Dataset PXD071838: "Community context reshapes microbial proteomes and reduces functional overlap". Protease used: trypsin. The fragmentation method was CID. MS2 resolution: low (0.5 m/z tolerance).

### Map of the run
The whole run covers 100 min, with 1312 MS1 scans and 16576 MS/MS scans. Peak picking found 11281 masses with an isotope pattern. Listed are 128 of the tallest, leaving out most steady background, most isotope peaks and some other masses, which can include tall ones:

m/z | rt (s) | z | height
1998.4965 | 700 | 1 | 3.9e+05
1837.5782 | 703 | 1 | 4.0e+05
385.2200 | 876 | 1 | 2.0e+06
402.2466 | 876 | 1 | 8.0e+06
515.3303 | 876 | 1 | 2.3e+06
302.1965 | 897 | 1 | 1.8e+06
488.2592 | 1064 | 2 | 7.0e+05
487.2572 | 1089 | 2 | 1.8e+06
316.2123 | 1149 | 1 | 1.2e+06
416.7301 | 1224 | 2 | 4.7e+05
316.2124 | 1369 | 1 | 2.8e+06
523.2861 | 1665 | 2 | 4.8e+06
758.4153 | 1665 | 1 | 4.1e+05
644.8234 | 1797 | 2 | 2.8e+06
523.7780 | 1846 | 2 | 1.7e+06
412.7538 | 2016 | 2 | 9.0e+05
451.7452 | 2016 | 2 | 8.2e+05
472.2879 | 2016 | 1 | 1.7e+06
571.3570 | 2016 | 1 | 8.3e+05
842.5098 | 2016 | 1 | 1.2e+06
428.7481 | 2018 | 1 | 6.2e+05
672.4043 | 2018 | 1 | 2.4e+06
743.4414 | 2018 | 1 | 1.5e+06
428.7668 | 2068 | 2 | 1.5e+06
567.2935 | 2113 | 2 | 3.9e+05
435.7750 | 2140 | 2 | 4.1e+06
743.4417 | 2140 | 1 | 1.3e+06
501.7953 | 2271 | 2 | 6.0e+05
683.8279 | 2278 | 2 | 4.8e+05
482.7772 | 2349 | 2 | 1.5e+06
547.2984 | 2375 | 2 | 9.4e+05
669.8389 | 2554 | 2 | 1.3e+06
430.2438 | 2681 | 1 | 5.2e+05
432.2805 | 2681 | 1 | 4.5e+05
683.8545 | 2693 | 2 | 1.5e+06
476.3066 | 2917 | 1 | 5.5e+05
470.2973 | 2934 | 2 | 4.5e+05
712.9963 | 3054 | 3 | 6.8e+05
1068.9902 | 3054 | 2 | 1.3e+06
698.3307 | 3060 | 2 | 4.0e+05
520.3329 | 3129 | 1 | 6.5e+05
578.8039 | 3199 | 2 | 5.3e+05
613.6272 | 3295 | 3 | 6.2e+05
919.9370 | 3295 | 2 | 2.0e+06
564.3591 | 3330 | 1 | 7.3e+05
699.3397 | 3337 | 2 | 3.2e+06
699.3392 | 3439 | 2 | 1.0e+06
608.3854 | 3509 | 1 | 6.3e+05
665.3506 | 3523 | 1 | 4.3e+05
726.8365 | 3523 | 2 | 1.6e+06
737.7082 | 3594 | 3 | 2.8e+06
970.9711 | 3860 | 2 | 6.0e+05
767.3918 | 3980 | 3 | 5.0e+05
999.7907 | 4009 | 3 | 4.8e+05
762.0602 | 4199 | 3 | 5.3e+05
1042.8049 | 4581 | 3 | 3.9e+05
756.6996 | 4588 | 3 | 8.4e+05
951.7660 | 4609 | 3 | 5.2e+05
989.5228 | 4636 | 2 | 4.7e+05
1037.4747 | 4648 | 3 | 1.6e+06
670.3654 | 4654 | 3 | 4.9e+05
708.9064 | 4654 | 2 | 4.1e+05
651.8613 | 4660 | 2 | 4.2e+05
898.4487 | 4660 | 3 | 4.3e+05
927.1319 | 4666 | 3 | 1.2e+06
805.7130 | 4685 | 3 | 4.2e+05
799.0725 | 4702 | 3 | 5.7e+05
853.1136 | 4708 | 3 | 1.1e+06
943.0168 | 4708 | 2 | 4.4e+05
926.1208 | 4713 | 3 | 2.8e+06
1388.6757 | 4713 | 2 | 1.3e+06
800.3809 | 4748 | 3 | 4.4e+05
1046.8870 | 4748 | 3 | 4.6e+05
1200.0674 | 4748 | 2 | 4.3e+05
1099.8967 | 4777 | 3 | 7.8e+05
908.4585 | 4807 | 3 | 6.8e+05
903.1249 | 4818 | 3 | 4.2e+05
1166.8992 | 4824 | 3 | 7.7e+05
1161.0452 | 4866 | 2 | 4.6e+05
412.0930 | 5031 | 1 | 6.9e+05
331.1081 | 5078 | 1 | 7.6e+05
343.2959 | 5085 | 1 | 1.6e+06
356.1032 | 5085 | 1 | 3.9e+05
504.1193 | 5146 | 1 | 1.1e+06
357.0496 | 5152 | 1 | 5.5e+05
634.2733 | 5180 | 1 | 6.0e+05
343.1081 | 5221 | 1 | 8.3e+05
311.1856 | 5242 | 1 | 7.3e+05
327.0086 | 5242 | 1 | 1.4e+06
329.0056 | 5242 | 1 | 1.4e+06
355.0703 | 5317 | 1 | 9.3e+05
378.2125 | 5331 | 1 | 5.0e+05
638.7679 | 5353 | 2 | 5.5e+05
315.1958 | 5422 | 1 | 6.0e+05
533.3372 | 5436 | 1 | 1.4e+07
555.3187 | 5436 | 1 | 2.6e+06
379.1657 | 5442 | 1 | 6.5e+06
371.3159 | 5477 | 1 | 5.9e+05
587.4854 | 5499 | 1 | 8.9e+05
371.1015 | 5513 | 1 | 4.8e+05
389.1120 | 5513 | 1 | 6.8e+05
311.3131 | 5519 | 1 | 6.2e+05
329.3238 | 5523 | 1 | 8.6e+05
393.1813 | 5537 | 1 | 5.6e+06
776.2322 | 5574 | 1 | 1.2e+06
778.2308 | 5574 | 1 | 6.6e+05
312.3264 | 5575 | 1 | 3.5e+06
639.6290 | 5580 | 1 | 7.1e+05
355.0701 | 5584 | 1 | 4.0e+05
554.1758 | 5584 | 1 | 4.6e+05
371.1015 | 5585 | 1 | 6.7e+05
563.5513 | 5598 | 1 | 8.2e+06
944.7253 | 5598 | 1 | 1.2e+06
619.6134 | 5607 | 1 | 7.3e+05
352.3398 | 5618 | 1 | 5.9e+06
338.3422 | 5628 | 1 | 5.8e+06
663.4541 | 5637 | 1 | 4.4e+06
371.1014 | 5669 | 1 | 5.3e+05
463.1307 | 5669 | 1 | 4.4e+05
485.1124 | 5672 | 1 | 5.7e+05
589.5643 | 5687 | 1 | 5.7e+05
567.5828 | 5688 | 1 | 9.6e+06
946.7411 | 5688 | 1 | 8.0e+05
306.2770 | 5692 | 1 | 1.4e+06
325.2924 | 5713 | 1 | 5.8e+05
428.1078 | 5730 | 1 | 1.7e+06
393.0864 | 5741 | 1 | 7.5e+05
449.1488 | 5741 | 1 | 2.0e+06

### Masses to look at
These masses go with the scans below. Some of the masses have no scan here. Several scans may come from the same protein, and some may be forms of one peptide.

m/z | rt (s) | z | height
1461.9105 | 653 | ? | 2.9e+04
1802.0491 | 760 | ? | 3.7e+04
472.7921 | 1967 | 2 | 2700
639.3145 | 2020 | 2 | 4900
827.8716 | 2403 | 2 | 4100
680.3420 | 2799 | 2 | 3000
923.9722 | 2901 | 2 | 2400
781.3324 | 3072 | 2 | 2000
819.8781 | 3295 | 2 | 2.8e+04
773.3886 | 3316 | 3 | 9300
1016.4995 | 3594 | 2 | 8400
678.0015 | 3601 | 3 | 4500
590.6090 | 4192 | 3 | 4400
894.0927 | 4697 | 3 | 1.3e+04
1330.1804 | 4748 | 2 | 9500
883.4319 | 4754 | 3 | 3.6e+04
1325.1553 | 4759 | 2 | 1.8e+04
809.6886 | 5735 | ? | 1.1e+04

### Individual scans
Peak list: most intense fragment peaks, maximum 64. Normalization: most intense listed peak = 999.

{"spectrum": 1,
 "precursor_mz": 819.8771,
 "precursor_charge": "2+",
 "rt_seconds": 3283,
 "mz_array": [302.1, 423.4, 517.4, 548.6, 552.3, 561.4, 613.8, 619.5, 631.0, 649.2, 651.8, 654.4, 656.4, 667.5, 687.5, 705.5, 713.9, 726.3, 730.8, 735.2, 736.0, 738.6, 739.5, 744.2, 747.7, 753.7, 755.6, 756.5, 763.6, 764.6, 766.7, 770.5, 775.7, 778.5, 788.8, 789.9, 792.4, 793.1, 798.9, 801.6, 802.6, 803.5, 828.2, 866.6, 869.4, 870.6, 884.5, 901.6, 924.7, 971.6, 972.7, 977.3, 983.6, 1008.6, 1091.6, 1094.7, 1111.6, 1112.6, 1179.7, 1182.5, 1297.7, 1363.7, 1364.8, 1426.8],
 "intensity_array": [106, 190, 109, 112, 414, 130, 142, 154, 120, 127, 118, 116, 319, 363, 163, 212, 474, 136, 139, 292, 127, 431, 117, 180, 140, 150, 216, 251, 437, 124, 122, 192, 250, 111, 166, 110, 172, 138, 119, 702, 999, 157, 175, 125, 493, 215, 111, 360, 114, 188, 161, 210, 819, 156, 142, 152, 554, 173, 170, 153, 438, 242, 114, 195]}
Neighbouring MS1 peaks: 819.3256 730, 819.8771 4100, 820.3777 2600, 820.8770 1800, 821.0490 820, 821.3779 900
Peak assignments:
423.4 → y(3)
552.3 → y(4)
656.4 → b(6)
667.5 → y(5)
713.9 → y(12)++
738.6 → y(6)
739.5 → y(6) isotope
763.6 → y(13)++
770.5 → b(7)
869.4 → y(7)
870.6 → y(7) isotope
884.5 → b(8)-NH3
901.6 → b(8)
983.6 → y(8)
1111.6 → y(9)
1112.6 → y(9) isotope
1297.7 → y(11)
1363.7 → b(12)
1364.8 → b(12) isotope
1426.8 → y(12)
Call: IVEDAQNMADEFTR
Confidence: confident
Other contenders: none in contention
Protein: MutS domain V (SAMN02745229_01046, A0A1M5WK65, Butyrivibrio fibrisolvens)

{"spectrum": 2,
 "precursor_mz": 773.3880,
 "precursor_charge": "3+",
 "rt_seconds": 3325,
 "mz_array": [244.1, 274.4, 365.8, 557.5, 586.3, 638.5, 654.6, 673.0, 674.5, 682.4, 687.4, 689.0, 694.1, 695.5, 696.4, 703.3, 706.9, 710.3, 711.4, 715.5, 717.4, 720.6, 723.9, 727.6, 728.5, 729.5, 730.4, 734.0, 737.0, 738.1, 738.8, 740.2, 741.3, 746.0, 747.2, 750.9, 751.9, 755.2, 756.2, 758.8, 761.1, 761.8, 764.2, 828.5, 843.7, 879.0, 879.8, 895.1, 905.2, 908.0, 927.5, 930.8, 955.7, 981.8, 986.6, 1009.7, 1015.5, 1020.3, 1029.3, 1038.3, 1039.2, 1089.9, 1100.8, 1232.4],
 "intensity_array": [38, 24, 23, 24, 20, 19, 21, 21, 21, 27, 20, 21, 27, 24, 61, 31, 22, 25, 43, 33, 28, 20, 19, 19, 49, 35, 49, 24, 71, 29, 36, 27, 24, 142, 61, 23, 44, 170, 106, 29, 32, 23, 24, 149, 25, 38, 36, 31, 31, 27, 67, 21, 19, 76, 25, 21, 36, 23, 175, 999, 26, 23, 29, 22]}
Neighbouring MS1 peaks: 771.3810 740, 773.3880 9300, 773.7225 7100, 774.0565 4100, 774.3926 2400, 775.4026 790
Peak assignments:
244.1 → y(2)
557.5 → b(12)++
715.5 → b(7)
746.0 → b(15)++
828.5 → y(8)
927.5 → y(9)
1029.3 → b(21)-H2O++
1038.3 → b(21)++
Call: GTKLDEAQAAGADYVGGDELIPK
Confidence: fairly confident
Other contenders: none in contention
Protein: Large ribosomal subunit protein uL1 (rplA, A0A1M5ZRJ7, Butyrivibrio fibrisolvens)

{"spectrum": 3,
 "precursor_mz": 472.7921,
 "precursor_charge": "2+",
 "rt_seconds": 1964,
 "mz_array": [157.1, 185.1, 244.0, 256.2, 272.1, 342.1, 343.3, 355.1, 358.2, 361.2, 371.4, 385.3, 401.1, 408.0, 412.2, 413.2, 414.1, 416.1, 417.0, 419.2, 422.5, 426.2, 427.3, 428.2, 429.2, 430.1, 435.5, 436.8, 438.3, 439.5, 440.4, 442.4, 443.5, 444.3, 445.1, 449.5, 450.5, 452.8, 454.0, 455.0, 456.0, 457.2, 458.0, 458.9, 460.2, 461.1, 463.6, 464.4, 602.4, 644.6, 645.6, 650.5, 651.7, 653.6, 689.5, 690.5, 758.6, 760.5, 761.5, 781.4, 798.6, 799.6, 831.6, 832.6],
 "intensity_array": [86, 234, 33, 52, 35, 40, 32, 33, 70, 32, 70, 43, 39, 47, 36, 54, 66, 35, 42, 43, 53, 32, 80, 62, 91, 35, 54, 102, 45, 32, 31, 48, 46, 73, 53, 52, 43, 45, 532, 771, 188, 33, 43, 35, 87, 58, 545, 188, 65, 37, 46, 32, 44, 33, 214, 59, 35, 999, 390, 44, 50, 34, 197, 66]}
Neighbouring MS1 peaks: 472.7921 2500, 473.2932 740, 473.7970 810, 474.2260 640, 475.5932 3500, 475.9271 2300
Peak assignments:
157.1 → a(2)
185.1 → b(2)
256.2 → b(3)
426.2 → b(5)-H2O
427.3 → b(5)-NH3
444.3 → b(5)
463.6 → prec-H2O++
602.4 → y(5)
689.5 → y(6)
690.5 → y(6) isotope
760.5 → y(7)
761.5 → y(7) isotope
781.4 → b(8)-NH3
798.6 → b(8)
831.6 → y(8)
832.6 → y(8) isotope
Call: IAASTQILK
Confidence: confident
Other contenders: none in contention
Protein: MutS domain V (SAMN02745229_01046, A0A1M5WK65, Butyrivibrio fibrisolvens)

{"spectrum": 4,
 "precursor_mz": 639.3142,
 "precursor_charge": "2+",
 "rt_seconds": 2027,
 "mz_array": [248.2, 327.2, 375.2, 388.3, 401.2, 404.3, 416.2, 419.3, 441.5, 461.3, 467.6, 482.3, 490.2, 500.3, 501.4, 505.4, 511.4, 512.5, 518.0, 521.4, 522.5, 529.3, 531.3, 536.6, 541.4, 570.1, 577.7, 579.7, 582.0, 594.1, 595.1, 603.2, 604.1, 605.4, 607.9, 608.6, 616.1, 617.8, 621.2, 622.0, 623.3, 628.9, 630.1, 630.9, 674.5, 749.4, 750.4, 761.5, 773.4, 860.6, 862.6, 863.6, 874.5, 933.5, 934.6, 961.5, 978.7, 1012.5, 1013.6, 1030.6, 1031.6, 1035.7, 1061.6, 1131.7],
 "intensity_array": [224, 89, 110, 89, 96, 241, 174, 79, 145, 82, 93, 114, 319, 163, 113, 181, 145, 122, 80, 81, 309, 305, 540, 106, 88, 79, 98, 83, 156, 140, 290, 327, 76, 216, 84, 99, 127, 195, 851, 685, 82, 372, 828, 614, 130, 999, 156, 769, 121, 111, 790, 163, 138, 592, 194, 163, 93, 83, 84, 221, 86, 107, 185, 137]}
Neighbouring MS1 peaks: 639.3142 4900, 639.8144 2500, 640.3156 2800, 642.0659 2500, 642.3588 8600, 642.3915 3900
Peak assignments:
248.2 → y(2)
327.2 → b(3)-H2O
375.2 → y(7)++
388.3 → a(4)
404.3 → y(4)
416.2 → b(4)
505.4 → y(5)
529.3 → b(5)
531.3 → y(10)++
582.0 → y(11)++
630.1 → prec-H2O++
749.4 → y(7)
750.4 → y(7) isotope
773.4 → b(7)
862.6 → y(8)
863.6 → y(8) isotope
874.5 → b(8)
933.5 → y(9)
934.6 → y(9) isotope
1012.5 → b(10)-H2O
1030.6 → b(10)
1031.6 → b(10) isotope
1061.6 → y(10)
1131.7 → b(11)
Call: DTQALDETGVTK
Confidence: confident
Other contenders: none in contention
Protein: Cobalamin biosynthesis protein CobD (cobD, A0A1M5Z3M6, Butyrivibrio fibrisolvens)

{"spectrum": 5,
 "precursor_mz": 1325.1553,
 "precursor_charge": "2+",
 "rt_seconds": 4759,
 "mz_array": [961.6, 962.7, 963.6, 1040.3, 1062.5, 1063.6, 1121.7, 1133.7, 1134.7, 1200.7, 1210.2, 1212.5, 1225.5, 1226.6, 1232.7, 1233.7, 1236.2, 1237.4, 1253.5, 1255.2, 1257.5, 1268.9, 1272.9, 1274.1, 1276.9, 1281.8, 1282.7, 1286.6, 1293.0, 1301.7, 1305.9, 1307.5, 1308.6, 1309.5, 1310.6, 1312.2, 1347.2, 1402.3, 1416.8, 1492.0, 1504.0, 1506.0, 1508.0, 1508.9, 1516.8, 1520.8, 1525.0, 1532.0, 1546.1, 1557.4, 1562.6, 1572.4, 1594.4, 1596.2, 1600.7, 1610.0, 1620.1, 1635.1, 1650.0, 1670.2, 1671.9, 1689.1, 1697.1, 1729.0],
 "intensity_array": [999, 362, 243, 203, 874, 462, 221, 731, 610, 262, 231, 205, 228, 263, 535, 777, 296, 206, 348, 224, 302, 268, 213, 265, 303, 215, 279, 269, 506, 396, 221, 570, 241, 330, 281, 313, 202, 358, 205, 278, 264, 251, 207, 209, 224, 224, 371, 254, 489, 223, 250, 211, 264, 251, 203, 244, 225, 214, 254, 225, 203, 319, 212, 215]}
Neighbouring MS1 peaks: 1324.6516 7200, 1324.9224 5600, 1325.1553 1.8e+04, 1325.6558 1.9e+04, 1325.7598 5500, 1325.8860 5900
Peak assignments:
961.6 → y(9)
962.7 → y(9) isotope
1062.5 → y(10)
1063.6 → y(10) isotope
1133.7 → y(11)
1134.7 → y(11) isotope
1200.7 → b(10)-H2O
1232.7 → y(12)
1416.8 → b(12)
1546.1 → y(15)
Call: IQNEGWLDFDVVVATPDMMGVVGR picked at isotope +1
Confidence: doubtful
Other contenders: IQN(deam)EGWLDFDVVVATPDMMGVVGR, doubtful
Deamidation and a 13C precursor both add about 1 Da.
Protein: Large ribosomal subunit protein uL1 (rplA, A0A1M5ZRJ7, Butyrivibrio fibrisolvens), if the peptide is right

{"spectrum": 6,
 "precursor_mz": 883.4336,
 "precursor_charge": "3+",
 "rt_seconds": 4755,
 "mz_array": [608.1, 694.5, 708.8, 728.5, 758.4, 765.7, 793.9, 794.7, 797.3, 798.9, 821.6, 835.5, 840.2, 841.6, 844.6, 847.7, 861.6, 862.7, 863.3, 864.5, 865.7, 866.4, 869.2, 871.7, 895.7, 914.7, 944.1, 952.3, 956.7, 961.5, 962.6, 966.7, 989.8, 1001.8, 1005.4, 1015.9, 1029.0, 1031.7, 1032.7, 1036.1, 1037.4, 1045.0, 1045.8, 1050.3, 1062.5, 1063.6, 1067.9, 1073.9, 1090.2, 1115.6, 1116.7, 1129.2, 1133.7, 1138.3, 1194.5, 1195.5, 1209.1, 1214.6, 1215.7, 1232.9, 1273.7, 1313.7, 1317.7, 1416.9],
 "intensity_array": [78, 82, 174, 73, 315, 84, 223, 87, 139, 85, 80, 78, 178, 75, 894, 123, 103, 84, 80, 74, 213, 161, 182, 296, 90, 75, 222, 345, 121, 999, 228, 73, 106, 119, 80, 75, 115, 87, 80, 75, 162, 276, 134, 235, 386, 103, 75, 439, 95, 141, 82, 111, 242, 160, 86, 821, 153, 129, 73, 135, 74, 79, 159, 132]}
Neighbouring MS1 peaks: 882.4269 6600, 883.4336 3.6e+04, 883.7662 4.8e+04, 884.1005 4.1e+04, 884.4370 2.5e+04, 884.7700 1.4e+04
Peak assignments:
608.1 → y(12)-H2O++
708.8 → b(12)++
728.5 → b(6)
758.4 → b(13)++
793.9 → b(14)++
835.5 → b(15)-H2O++
841.6 → b(7)
844.6 → b(15)++
952.3 → y(18)-H2O++
956.7 → b(8)
961.5 → y(9)
962.6 → y(9) isotope
1062.5 → y(10)
1063.6 → y(10) isotope
1115.6 → y(11)-H2O
1116.7 → y(11)-H2O isotope
1133.7 → y(11)
1209.1 → b(22)++
1313.7 → y(13)-H2O
1317.7 → b(11)
1416.9 → b(12)
Call: IQNEGWLDFDVVVATPDMMGVVGR
Confidence: fairly confident
Other contenders: none in contention
Protein: Large ribosomal subunit protein uL1 (rplA, A0A1M5ZRJ7, Butyrivibrio fibrisolvens)

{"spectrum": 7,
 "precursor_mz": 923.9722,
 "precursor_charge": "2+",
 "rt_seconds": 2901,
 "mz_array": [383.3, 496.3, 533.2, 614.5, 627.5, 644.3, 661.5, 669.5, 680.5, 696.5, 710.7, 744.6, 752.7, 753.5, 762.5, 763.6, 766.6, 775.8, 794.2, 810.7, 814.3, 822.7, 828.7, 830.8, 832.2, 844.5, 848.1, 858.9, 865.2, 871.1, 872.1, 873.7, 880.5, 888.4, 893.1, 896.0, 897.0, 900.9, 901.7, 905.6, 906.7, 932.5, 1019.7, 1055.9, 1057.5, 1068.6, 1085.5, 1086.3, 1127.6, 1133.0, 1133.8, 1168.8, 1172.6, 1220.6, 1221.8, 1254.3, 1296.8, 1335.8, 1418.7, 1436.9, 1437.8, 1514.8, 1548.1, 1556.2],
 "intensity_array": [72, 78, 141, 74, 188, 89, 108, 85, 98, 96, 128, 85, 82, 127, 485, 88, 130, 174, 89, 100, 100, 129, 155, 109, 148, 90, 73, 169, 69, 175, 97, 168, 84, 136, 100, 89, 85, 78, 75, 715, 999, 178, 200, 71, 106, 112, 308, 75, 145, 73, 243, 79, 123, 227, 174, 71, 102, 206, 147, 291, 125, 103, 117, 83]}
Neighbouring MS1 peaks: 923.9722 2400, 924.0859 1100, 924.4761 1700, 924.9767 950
Peak assignments:
383.3 → a(4)
533.2 → y(5)
627.5 → b(6)
661.5 → y(6)
696.5 → b(7)-H2O
762.5 → y(7)
763.6 → y(7) isotope
775.8 → y(15)++
810.7 → b(8)-H2O
828.7 → b(8)
832.2 → y(16)++
932.5 → y(9)
1019.7 → y(10)
1068.6 → b(11)-NH3
1085.5 → b(11)
1086.3 → b(11) isotope
1133.8 → y(11)
1168.8 → b(12)-H2O
1220.6 → y(12)
1221.8 → y(12) isotope
1296.8 → b(13)-H2O
1335.8 → y(13)
1436.9 → y(14)
1437.8 → y(14) isotope
1514.8 → b(15)
Call: IAIITDSNSGITQAEGEK
Confidence: confident
Other contenders: none in contention
Protein: EDD domain protein, DegV family (SAMN02745229_02243, A0A1M5ZGT9, Butyrivibrio fibrisolvens)

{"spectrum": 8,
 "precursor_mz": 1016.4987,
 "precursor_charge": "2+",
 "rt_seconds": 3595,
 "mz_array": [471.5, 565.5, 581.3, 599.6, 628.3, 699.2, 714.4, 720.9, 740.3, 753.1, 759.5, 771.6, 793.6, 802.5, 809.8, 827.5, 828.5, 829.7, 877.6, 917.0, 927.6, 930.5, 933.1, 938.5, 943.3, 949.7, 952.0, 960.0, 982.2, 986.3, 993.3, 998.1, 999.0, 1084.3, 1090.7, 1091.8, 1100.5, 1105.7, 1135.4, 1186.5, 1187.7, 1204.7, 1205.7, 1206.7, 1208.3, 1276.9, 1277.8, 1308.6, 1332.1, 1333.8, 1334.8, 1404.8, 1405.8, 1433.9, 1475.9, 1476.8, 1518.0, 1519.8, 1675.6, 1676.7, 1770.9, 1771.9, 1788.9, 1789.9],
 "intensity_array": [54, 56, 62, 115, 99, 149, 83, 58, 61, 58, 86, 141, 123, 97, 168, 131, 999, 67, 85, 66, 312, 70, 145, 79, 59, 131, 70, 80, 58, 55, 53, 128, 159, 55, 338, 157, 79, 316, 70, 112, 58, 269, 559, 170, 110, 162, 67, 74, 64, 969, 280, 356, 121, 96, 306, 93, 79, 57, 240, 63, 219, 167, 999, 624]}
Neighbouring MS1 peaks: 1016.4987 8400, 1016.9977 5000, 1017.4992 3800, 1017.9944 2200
Peak assignments:
599.6 → y(5)
714.4 → y(6)
771.6 → y(7)
793.6 → y(16)-H2O++
802.5 → y(16)++
827.5 → b(9)
828.5 → y(8)
829.7 → y(8) isotope
927.6 → y(9)
960.0 → y(19)++
1090.7 → y(10)
1091.8 → y(10) isotope
1105.7 → b(11)
1204.7 → b(12)
1205.7 → y(11)
1206.7 → y(11) isotope
1276.9 → y(12)
1277.8 → y(12) isotope
1333.8 → y(13)
1334.8 → y(13) isotope
1404.8 → y(14)
1405.8 → y(14) isotope
1475.9 → y(15)
1476.8 → y(15) isotope
1770.9 → b(18)-H2O
1788.9 → b(18)
1789.9 → b(18) isotope
Call: LDEAQAAGADYVGGDELIPK
Confidence: confident
Other contenders: none in contention
Protein: Large ribosomal subunit protein uL1 (rplA, A0A1M5ZRJ7, Butyrivibrio fibrisolvens)

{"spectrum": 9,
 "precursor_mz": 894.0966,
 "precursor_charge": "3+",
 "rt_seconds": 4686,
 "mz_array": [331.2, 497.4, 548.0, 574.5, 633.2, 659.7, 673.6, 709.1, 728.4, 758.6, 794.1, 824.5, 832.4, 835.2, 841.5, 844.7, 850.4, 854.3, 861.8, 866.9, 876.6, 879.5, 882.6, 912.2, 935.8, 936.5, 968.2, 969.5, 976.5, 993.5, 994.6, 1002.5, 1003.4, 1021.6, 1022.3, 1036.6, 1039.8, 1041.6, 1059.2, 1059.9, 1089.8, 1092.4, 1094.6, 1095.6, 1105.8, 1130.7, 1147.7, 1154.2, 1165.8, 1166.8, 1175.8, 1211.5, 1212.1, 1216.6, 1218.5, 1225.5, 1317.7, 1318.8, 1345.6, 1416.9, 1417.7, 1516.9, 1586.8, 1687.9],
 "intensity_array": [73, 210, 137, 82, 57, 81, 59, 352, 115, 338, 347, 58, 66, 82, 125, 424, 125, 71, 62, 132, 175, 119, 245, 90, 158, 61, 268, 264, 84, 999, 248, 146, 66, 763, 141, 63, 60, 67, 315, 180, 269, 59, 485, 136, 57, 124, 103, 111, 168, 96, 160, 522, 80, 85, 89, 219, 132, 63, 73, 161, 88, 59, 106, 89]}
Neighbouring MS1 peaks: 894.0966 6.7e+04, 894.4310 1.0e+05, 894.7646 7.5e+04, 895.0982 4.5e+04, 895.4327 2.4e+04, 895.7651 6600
Against scan 6, this peptide measures about 31.99 Da heavier. The peaks in common include that scan's b(6), b(7), b(11), b(12), b(12)++, b(13)++, b(14)++ and b(15)++. Shifted by that mass, divided by the ion's charge: that scan's b(22)++ to 1225.5, y(9) to 993.5, y(10) to 1094.6, y(11) to 1165.8.
Peak assignments:
331.2 → y(3)
497.4 → y(9)++
548.0 → y(10)++
633.2 → y(12)++
659.7 → b(11)++
673.6 → y(13)-H2O++
709.1 → b(12)++
728.4 → b(6)
758.6 → b(13)++
794.1 → b(14)++
824.5 → b(7)-NH3
841.5 → b(7)
844.7 → b(15)++
879.5 → y(8)-NH3
968.2 → y(18)-H2O++
976.5 → y(9)-NH3
993.5 → y(9)
994.6 → y(9) isotope
1089.8 → y(20)-H2O++
1094.6 → y(10)
1095.6 → y(10) isotope
1147.7 → y(11)-H2O
1154.2 → y(21)-H2O++
1165.8 → y(11)
1166.8 → y(11) isotope
1175.8 → b(21)++
1211.5 → y(22)-H2O++
1218.5 → b(10)
1225.5 → b(22)++
1317.7 → b(11)
1318.8 → b(11) isotope
1416.9 → b(12)
1417.7 → b(12) isotope
1586.8 → b(14)
1687.9 → b(15)
Call: IQNEGWLDFDVVVATPDM(ox)M(ox)GVVGR
Confidence: fairly confident
Other contenders: none in contention
Protein: Large ribosomal subunit protein uL1 (rplA, A0A1M5ZRJ7, Butyrivibrio fibrisolvens)

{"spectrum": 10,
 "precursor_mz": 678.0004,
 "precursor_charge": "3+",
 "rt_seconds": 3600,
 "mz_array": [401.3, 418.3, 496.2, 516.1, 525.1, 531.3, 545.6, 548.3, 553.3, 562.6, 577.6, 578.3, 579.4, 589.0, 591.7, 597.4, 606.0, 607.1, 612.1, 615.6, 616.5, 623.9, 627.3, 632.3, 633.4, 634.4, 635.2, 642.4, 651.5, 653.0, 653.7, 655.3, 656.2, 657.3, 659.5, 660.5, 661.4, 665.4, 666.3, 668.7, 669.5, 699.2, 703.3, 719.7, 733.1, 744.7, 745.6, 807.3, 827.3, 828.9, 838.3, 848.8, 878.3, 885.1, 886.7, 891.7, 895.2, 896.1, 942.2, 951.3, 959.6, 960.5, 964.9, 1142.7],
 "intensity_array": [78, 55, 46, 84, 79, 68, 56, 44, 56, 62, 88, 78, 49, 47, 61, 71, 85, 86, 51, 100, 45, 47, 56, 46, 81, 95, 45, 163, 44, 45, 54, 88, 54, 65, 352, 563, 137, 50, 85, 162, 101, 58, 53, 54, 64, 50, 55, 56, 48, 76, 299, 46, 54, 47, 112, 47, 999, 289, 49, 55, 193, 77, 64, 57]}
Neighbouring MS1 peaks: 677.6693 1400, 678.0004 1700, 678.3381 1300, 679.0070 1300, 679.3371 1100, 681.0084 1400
Peak assignments:
659.5 → b(14)++
699.2 → b(7)
827.3 → b(9)
838.3 → b(17)++ or y(17)++
895.2 → b(18)++
Call: LDEAQAAGADYVGGDELIPK
Confidence: fairly confident
Other contenders: none in contention
Protein: Large ribosomal subunit protein uL1 (rplA, A0A1M5ZRJ7, Butyrivibrio fibrisolvens)

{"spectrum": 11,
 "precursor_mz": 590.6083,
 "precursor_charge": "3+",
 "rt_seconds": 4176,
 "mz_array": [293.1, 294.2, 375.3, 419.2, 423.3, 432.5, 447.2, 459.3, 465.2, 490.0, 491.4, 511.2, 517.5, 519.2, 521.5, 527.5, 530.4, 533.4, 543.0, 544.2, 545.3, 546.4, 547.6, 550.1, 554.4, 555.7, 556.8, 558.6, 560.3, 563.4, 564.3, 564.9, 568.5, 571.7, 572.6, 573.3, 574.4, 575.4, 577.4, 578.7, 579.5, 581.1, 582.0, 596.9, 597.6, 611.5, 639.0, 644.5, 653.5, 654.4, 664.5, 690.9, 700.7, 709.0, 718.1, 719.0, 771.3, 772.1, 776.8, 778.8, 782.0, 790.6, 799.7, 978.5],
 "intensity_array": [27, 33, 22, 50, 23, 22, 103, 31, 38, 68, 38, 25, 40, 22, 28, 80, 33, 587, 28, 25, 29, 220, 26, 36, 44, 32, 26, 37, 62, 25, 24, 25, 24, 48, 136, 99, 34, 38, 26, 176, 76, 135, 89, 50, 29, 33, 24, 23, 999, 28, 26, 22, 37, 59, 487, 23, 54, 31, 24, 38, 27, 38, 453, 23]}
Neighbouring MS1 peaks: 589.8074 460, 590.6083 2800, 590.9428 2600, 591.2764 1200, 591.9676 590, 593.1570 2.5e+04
Peak assignments:
447.2 → b(4)-H2O
459.3 → y(3)
465.2 → b(4)
530.4 → y(4)
533.4 → y(13)+++
546.4 → y(9)++
653.5 → y(11)++
718.1 → y(12)++
799.7 → y(13)++
978.5 → y(8)
Call: GDYELTLDEFGAFHR
Confidence: confident
Other contenders: none in contention
Protein: Uncharacterized protein (SAMN02745229_03760, A0A1M6ENJ7, Butyrivibrio fibrisolvens)

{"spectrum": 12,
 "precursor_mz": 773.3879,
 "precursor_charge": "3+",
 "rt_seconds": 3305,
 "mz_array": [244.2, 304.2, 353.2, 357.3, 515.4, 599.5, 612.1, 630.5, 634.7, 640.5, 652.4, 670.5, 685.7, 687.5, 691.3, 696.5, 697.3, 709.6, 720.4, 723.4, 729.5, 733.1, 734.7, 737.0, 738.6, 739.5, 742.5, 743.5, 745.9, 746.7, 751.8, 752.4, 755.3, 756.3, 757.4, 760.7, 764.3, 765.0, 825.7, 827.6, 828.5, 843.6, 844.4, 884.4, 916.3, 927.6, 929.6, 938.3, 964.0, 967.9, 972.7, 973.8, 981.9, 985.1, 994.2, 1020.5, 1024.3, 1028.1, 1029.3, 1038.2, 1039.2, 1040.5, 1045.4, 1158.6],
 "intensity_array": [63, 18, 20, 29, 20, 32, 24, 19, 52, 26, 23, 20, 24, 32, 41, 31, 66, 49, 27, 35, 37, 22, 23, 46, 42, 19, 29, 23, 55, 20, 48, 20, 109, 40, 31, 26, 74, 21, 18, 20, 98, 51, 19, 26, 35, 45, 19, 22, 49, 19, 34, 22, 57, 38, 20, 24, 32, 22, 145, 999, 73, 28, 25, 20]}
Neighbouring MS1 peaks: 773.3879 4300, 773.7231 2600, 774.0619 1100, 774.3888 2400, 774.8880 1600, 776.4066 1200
Same precursor as scan 2 and at about the same time. The peaks in common include scan 2's b(15)++, b(21)++, y(2), y(8) and y(9).
Peak assignments:
244.2 → y(2)
357.3 → y(3)
515.4 → b(5)
599.5 → y(5)
738.6 → y(15)++
745.9 → b(15)++
828.5 → y(8)
843.6 → b(8)
844.4 → b(8) isotope
927.6 → y(9)
1029.3 → b(21)-H2O++
1038.2 → b(21)++
Call: GTKLDEAQAAGADYVGGDELIPK
Confidence: fairly confident
Other contenders: none in contention
Protein: Large ribosomal subunit protein uL1 (rplA, A0A1M5ZRJ7, Butyrivibrio fibrisolvens)

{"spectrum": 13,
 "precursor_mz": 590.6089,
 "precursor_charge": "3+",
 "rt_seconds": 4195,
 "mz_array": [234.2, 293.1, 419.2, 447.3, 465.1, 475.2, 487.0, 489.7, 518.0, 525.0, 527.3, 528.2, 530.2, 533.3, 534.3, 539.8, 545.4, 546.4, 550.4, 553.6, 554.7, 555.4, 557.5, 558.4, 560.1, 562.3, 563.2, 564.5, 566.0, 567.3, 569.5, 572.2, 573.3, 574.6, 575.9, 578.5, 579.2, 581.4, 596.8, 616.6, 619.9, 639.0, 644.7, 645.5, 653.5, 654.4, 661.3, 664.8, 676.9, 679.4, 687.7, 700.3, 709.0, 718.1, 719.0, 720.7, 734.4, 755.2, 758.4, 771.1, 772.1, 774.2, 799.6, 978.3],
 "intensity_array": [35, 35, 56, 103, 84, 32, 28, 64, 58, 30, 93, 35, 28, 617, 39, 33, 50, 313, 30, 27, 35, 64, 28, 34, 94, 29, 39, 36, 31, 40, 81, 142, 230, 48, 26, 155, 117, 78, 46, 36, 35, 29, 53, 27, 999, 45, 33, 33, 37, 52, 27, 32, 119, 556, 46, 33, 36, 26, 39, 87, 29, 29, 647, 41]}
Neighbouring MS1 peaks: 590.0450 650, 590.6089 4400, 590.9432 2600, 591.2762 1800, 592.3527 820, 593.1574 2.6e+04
Same precursor as scan 11 and at about the same time. The peaks in common include that scan's b(4), y(9)++, y(11)++, y(12)++, y(13)++ and y(13)+++.
Peak assignments:
447.3 → b(4)-H2O
465.1 → b(4)
533.3 → y(13)+++
546.4 → y(9)++
560.1 → b(5)-H2O
569.5 → y(5)-H2O
578.5 → b(5)
653.5 → y(11)++
679.4 → b(6)
709.0 → y(12)-H2O++
718.1 → y(12)++
734.4 → y(6)
799.6 → y(13)++
Call: GDYELTLDEFGAFHR
Confidence: confident
Other contenders: none in contention
Protein: Uncharacterized protein (SAMN02745229_03760, A0A1M6ENJ7, Butyrivibrio fibrisolvens)

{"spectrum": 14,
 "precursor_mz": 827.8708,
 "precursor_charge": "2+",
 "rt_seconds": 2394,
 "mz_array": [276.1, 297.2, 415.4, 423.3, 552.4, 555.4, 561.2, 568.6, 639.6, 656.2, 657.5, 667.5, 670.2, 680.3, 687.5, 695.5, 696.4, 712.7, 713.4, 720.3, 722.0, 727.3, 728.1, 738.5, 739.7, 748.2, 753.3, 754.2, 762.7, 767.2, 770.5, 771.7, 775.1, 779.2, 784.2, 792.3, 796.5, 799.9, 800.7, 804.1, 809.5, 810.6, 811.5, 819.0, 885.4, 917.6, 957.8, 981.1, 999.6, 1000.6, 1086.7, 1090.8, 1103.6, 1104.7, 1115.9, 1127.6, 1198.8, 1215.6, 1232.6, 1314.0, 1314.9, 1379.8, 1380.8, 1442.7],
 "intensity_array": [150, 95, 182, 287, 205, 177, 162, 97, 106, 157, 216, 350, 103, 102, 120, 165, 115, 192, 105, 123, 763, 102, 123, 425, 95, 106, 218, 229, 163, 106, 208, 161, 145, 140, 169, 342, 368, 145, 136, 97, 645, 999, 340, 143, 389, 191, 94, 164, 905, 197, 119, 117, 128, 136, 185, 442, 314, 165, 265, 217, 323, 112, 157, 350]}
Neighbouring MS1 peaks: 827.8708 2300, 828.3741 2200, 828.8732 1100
Compared with scan 1, the neutral mass is about 15.99 Da heavier. The peaks in common include that scan's b(7), y(3), y(4), y(5) and y(6). Moved by the same mass: scan 1's b(8) to 917.6, b(12) to 1379.8, y(7) to 885.4, y(8) to 999.6, y(9) to 1127.6.
Peak assignments:
423.3 → y(3)
552.4 → y(4)
657.5 → y(11)++
667.5 → y(5)
722.0 → y(12)++
738.5 → y(6)
739.7 → y(6) isotope
770.5 → b(7)
819.0 → prec-H2O++
885.4 → y(7)
917.6 → b(8)
999.6 → y(8)
1000.6 → y(8) isotope
1086.7 → b(10)-NH3
1103.6 → b(10)
1127.6 → y(9)
1198.8 → y(10)
1215.6 → b(11)-NH3
1232.6 → b(11)
1379.8 → b(12)
1442.7 → y(12)
Call: IVEDAQNM(ox)ADEFTR
Confidence: confident
Other contenders: none in contention
Protein: MutS domain V (SAMN02745229_01046, A0A1M5WK65, Butyrivibrio fibrisolvens)

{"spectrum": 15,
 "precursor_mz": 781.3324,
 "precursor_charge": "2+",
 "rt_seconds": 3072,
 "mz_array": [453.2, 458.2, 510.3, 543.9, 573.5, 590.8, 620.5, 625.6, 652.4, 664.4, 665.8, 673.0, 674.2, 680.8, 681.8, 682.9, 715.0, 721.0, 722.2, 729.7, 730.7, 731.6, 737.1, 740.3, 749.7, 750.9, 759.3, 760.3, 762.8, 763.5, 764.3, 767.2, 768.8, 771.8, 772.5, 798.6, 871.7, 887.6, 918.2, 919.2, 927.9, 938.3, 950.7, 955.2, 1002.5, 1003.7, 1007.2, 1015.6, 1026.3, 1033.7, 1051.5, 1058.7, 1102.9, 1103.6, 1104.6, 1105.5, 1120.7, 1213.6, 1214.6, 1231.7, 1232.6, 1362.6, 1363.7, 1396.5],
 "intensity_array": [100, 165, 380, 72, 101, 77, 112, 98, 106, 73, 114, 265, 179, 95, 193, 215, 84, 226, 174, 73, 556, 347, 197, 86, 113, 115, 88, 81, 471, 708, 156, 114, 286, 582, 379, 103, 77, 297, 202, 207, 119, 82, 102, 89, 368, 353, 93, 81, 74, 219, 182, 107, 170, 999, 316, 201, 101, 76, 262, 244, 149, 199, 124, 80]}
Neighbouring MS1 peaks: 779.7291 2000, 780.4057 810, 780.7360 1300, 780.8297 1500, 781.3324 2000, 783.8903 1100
Peak assignments:
458.2 → b(4)
510.3 → y(4)
730.7 → y(12)++
771.8 → prec-H2O++
772.5 → y(6)
887.6 → y(7)
1002.5 → y(8)
1051.5 → b(9)
1103.6 → y(9)
1104.6 → y(9) isotope
1213.6 → y(10)-H2O
1214.6 → y(10)-NH3
1231.7 → y(10)
1232.6 → y(10) isotope
1362.6 → y(11)
1363.7 → y(11) isotope
Call: TPMQTDDFDSFEK picked at isotope +1
Confidence: confident
Other contenders: none in contention
Protein: MutS domain V (SAMN02745229_01046, A0A1M5WK65, Butyrivibrio fibrisolvens)

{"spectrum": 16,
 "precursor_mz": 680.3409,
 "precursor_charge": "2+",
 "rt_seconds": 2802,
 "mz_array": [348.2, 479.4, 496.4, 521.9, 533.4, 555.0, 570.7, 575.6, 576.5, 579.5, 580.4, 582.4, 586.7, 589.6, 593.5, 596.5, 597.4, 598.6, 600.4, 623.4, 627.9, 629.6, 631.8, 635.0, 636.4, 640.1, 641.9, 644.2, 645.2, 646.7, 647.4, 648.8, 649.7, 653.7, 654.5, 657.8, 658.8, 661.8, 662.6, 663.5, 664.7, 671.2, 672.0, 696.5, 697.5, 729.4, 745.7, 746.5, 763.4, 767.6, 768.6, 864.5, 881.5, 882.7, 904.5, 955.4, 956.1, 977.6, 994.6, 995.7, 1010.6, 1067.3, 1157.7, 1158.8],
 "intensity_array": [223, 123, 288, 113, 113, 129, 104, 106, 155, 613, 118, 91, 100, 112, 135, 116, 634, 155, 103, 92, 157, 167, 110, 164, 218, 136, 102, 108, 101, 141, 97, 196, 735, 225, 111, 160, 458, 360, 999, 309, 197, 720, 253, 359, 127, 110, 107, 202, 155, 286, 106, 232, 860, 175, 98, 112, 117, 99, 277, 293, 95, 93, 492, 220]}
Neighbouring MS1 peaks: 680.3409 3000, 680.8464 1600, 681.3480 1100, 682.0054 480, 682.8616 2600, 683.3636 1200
Peak assignments:
348.2 → b(3)-H2O
479.4 → b(4)
496.4 → y(4)
576.5 → b(5)-NH3
579.5 → y(10)++
593.5 → b(5)
597.4 → y(5)
647.4 → b(6)-NH3
671.2 → prec-H2O++
696.5 → y(6)
697.5 → y(6) isotope
746.5 → b(7)-NH3
763.4 → b(7)
767.6 → y(7)
768.6 → y(7) isotope
864.5 → b(8)
881.5 → y(8)
882.7 → y(8) isotope
904.5 → b(9)-NH3
977.6 → y(9)-NH3
994.6 → y(9)
1157.7 → y(10)
1158.8 → y(10) isotope
Call: TTYLNAVTGYEK
Confidence: confident
Other contenders: none in contention
Protein: ABC-type multidrug transport system, ATPase component (SAMN02745229_02428, A0A1M5ZM95, Butyrivibrio fibrisolvens)

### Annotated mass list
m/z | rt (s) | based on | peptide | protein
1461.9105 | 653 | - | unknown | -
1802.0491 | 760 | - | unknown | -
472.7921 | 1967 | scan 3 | IAASTQILK | MutS domain V (A0A1M5WK65)
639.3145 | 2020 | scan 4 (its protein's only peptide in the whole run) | DTQALDETGVTK | cobD (rests on one peptide)
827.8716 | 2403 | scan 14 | IVEDAQNM(ox)ADEFTR | MutS domain V (A0A1M5WK65)
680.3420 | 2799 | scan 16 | TTYLNAVTGYEK | ABC-type multidrug transport system, ATPase component (A0A1M5ZM95)
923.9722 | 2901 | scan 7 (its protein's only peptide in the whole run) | IAIITDSNSGITQAEGEK | EDD domain protein, DegV family (A0A1M5ZGT9) (rests on one peptide)
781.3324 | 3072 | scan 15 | TPMQTDDFDSFEK picked at isotope +1 | MutS domain V (A0A1M5WK65)
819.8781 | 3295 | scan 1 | IVEDAQNMADEFTR | MutS domain V (A0A1M5WK65)
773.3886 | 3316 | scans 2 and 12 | GTKLDEAQAAGADYVGGDELIPK | rplA
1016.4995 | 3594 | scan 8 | LDEAQAAGADYVGGDELIPK | rplA
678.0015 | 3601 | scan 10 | LDEAQAAGADYVGGDELIPK | rplA
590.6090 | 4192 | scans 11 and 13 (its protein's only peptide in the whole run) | GDYELTLDEFGAFHR | Uncharacterized protein (A0A1M6ENJ7) (rests on one peptide)
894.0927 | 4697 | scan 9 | IQNEGWLDFDVVVATPDM(ox)M(ox)GVVGR | rplA
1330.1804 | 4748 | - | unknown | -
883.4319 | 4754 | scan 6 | IQNEGWLDFDVVVATPDMMGVVGR | rplA
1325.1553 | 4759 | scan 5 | IQNEGWLDFDVVVATPDMMGVVGR picked at isotope +1 (only a guess) | rplA, if the peptide is right
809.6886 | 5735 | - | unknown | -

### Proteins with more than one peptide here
- Scans 1, 3, 14 and 15: 3 peptides of MutS domain V (SAMN02745229_01046, A0A1M5WK65, Butyrivibrio fibrisolvens). These scans cover residues 105-117, 465-473 and 542-555 of its 561 residues.
- Scans 2, 6, 8, 9, 10 and 12: 3 peptides of Large ribosomal subunit protein uL1 (rplA, A0A1M5ZRJ7, Butyrivibrio fibrisolvens). These scans cover residues 80-126 of its 229 residues. Scan 5 may belong here too.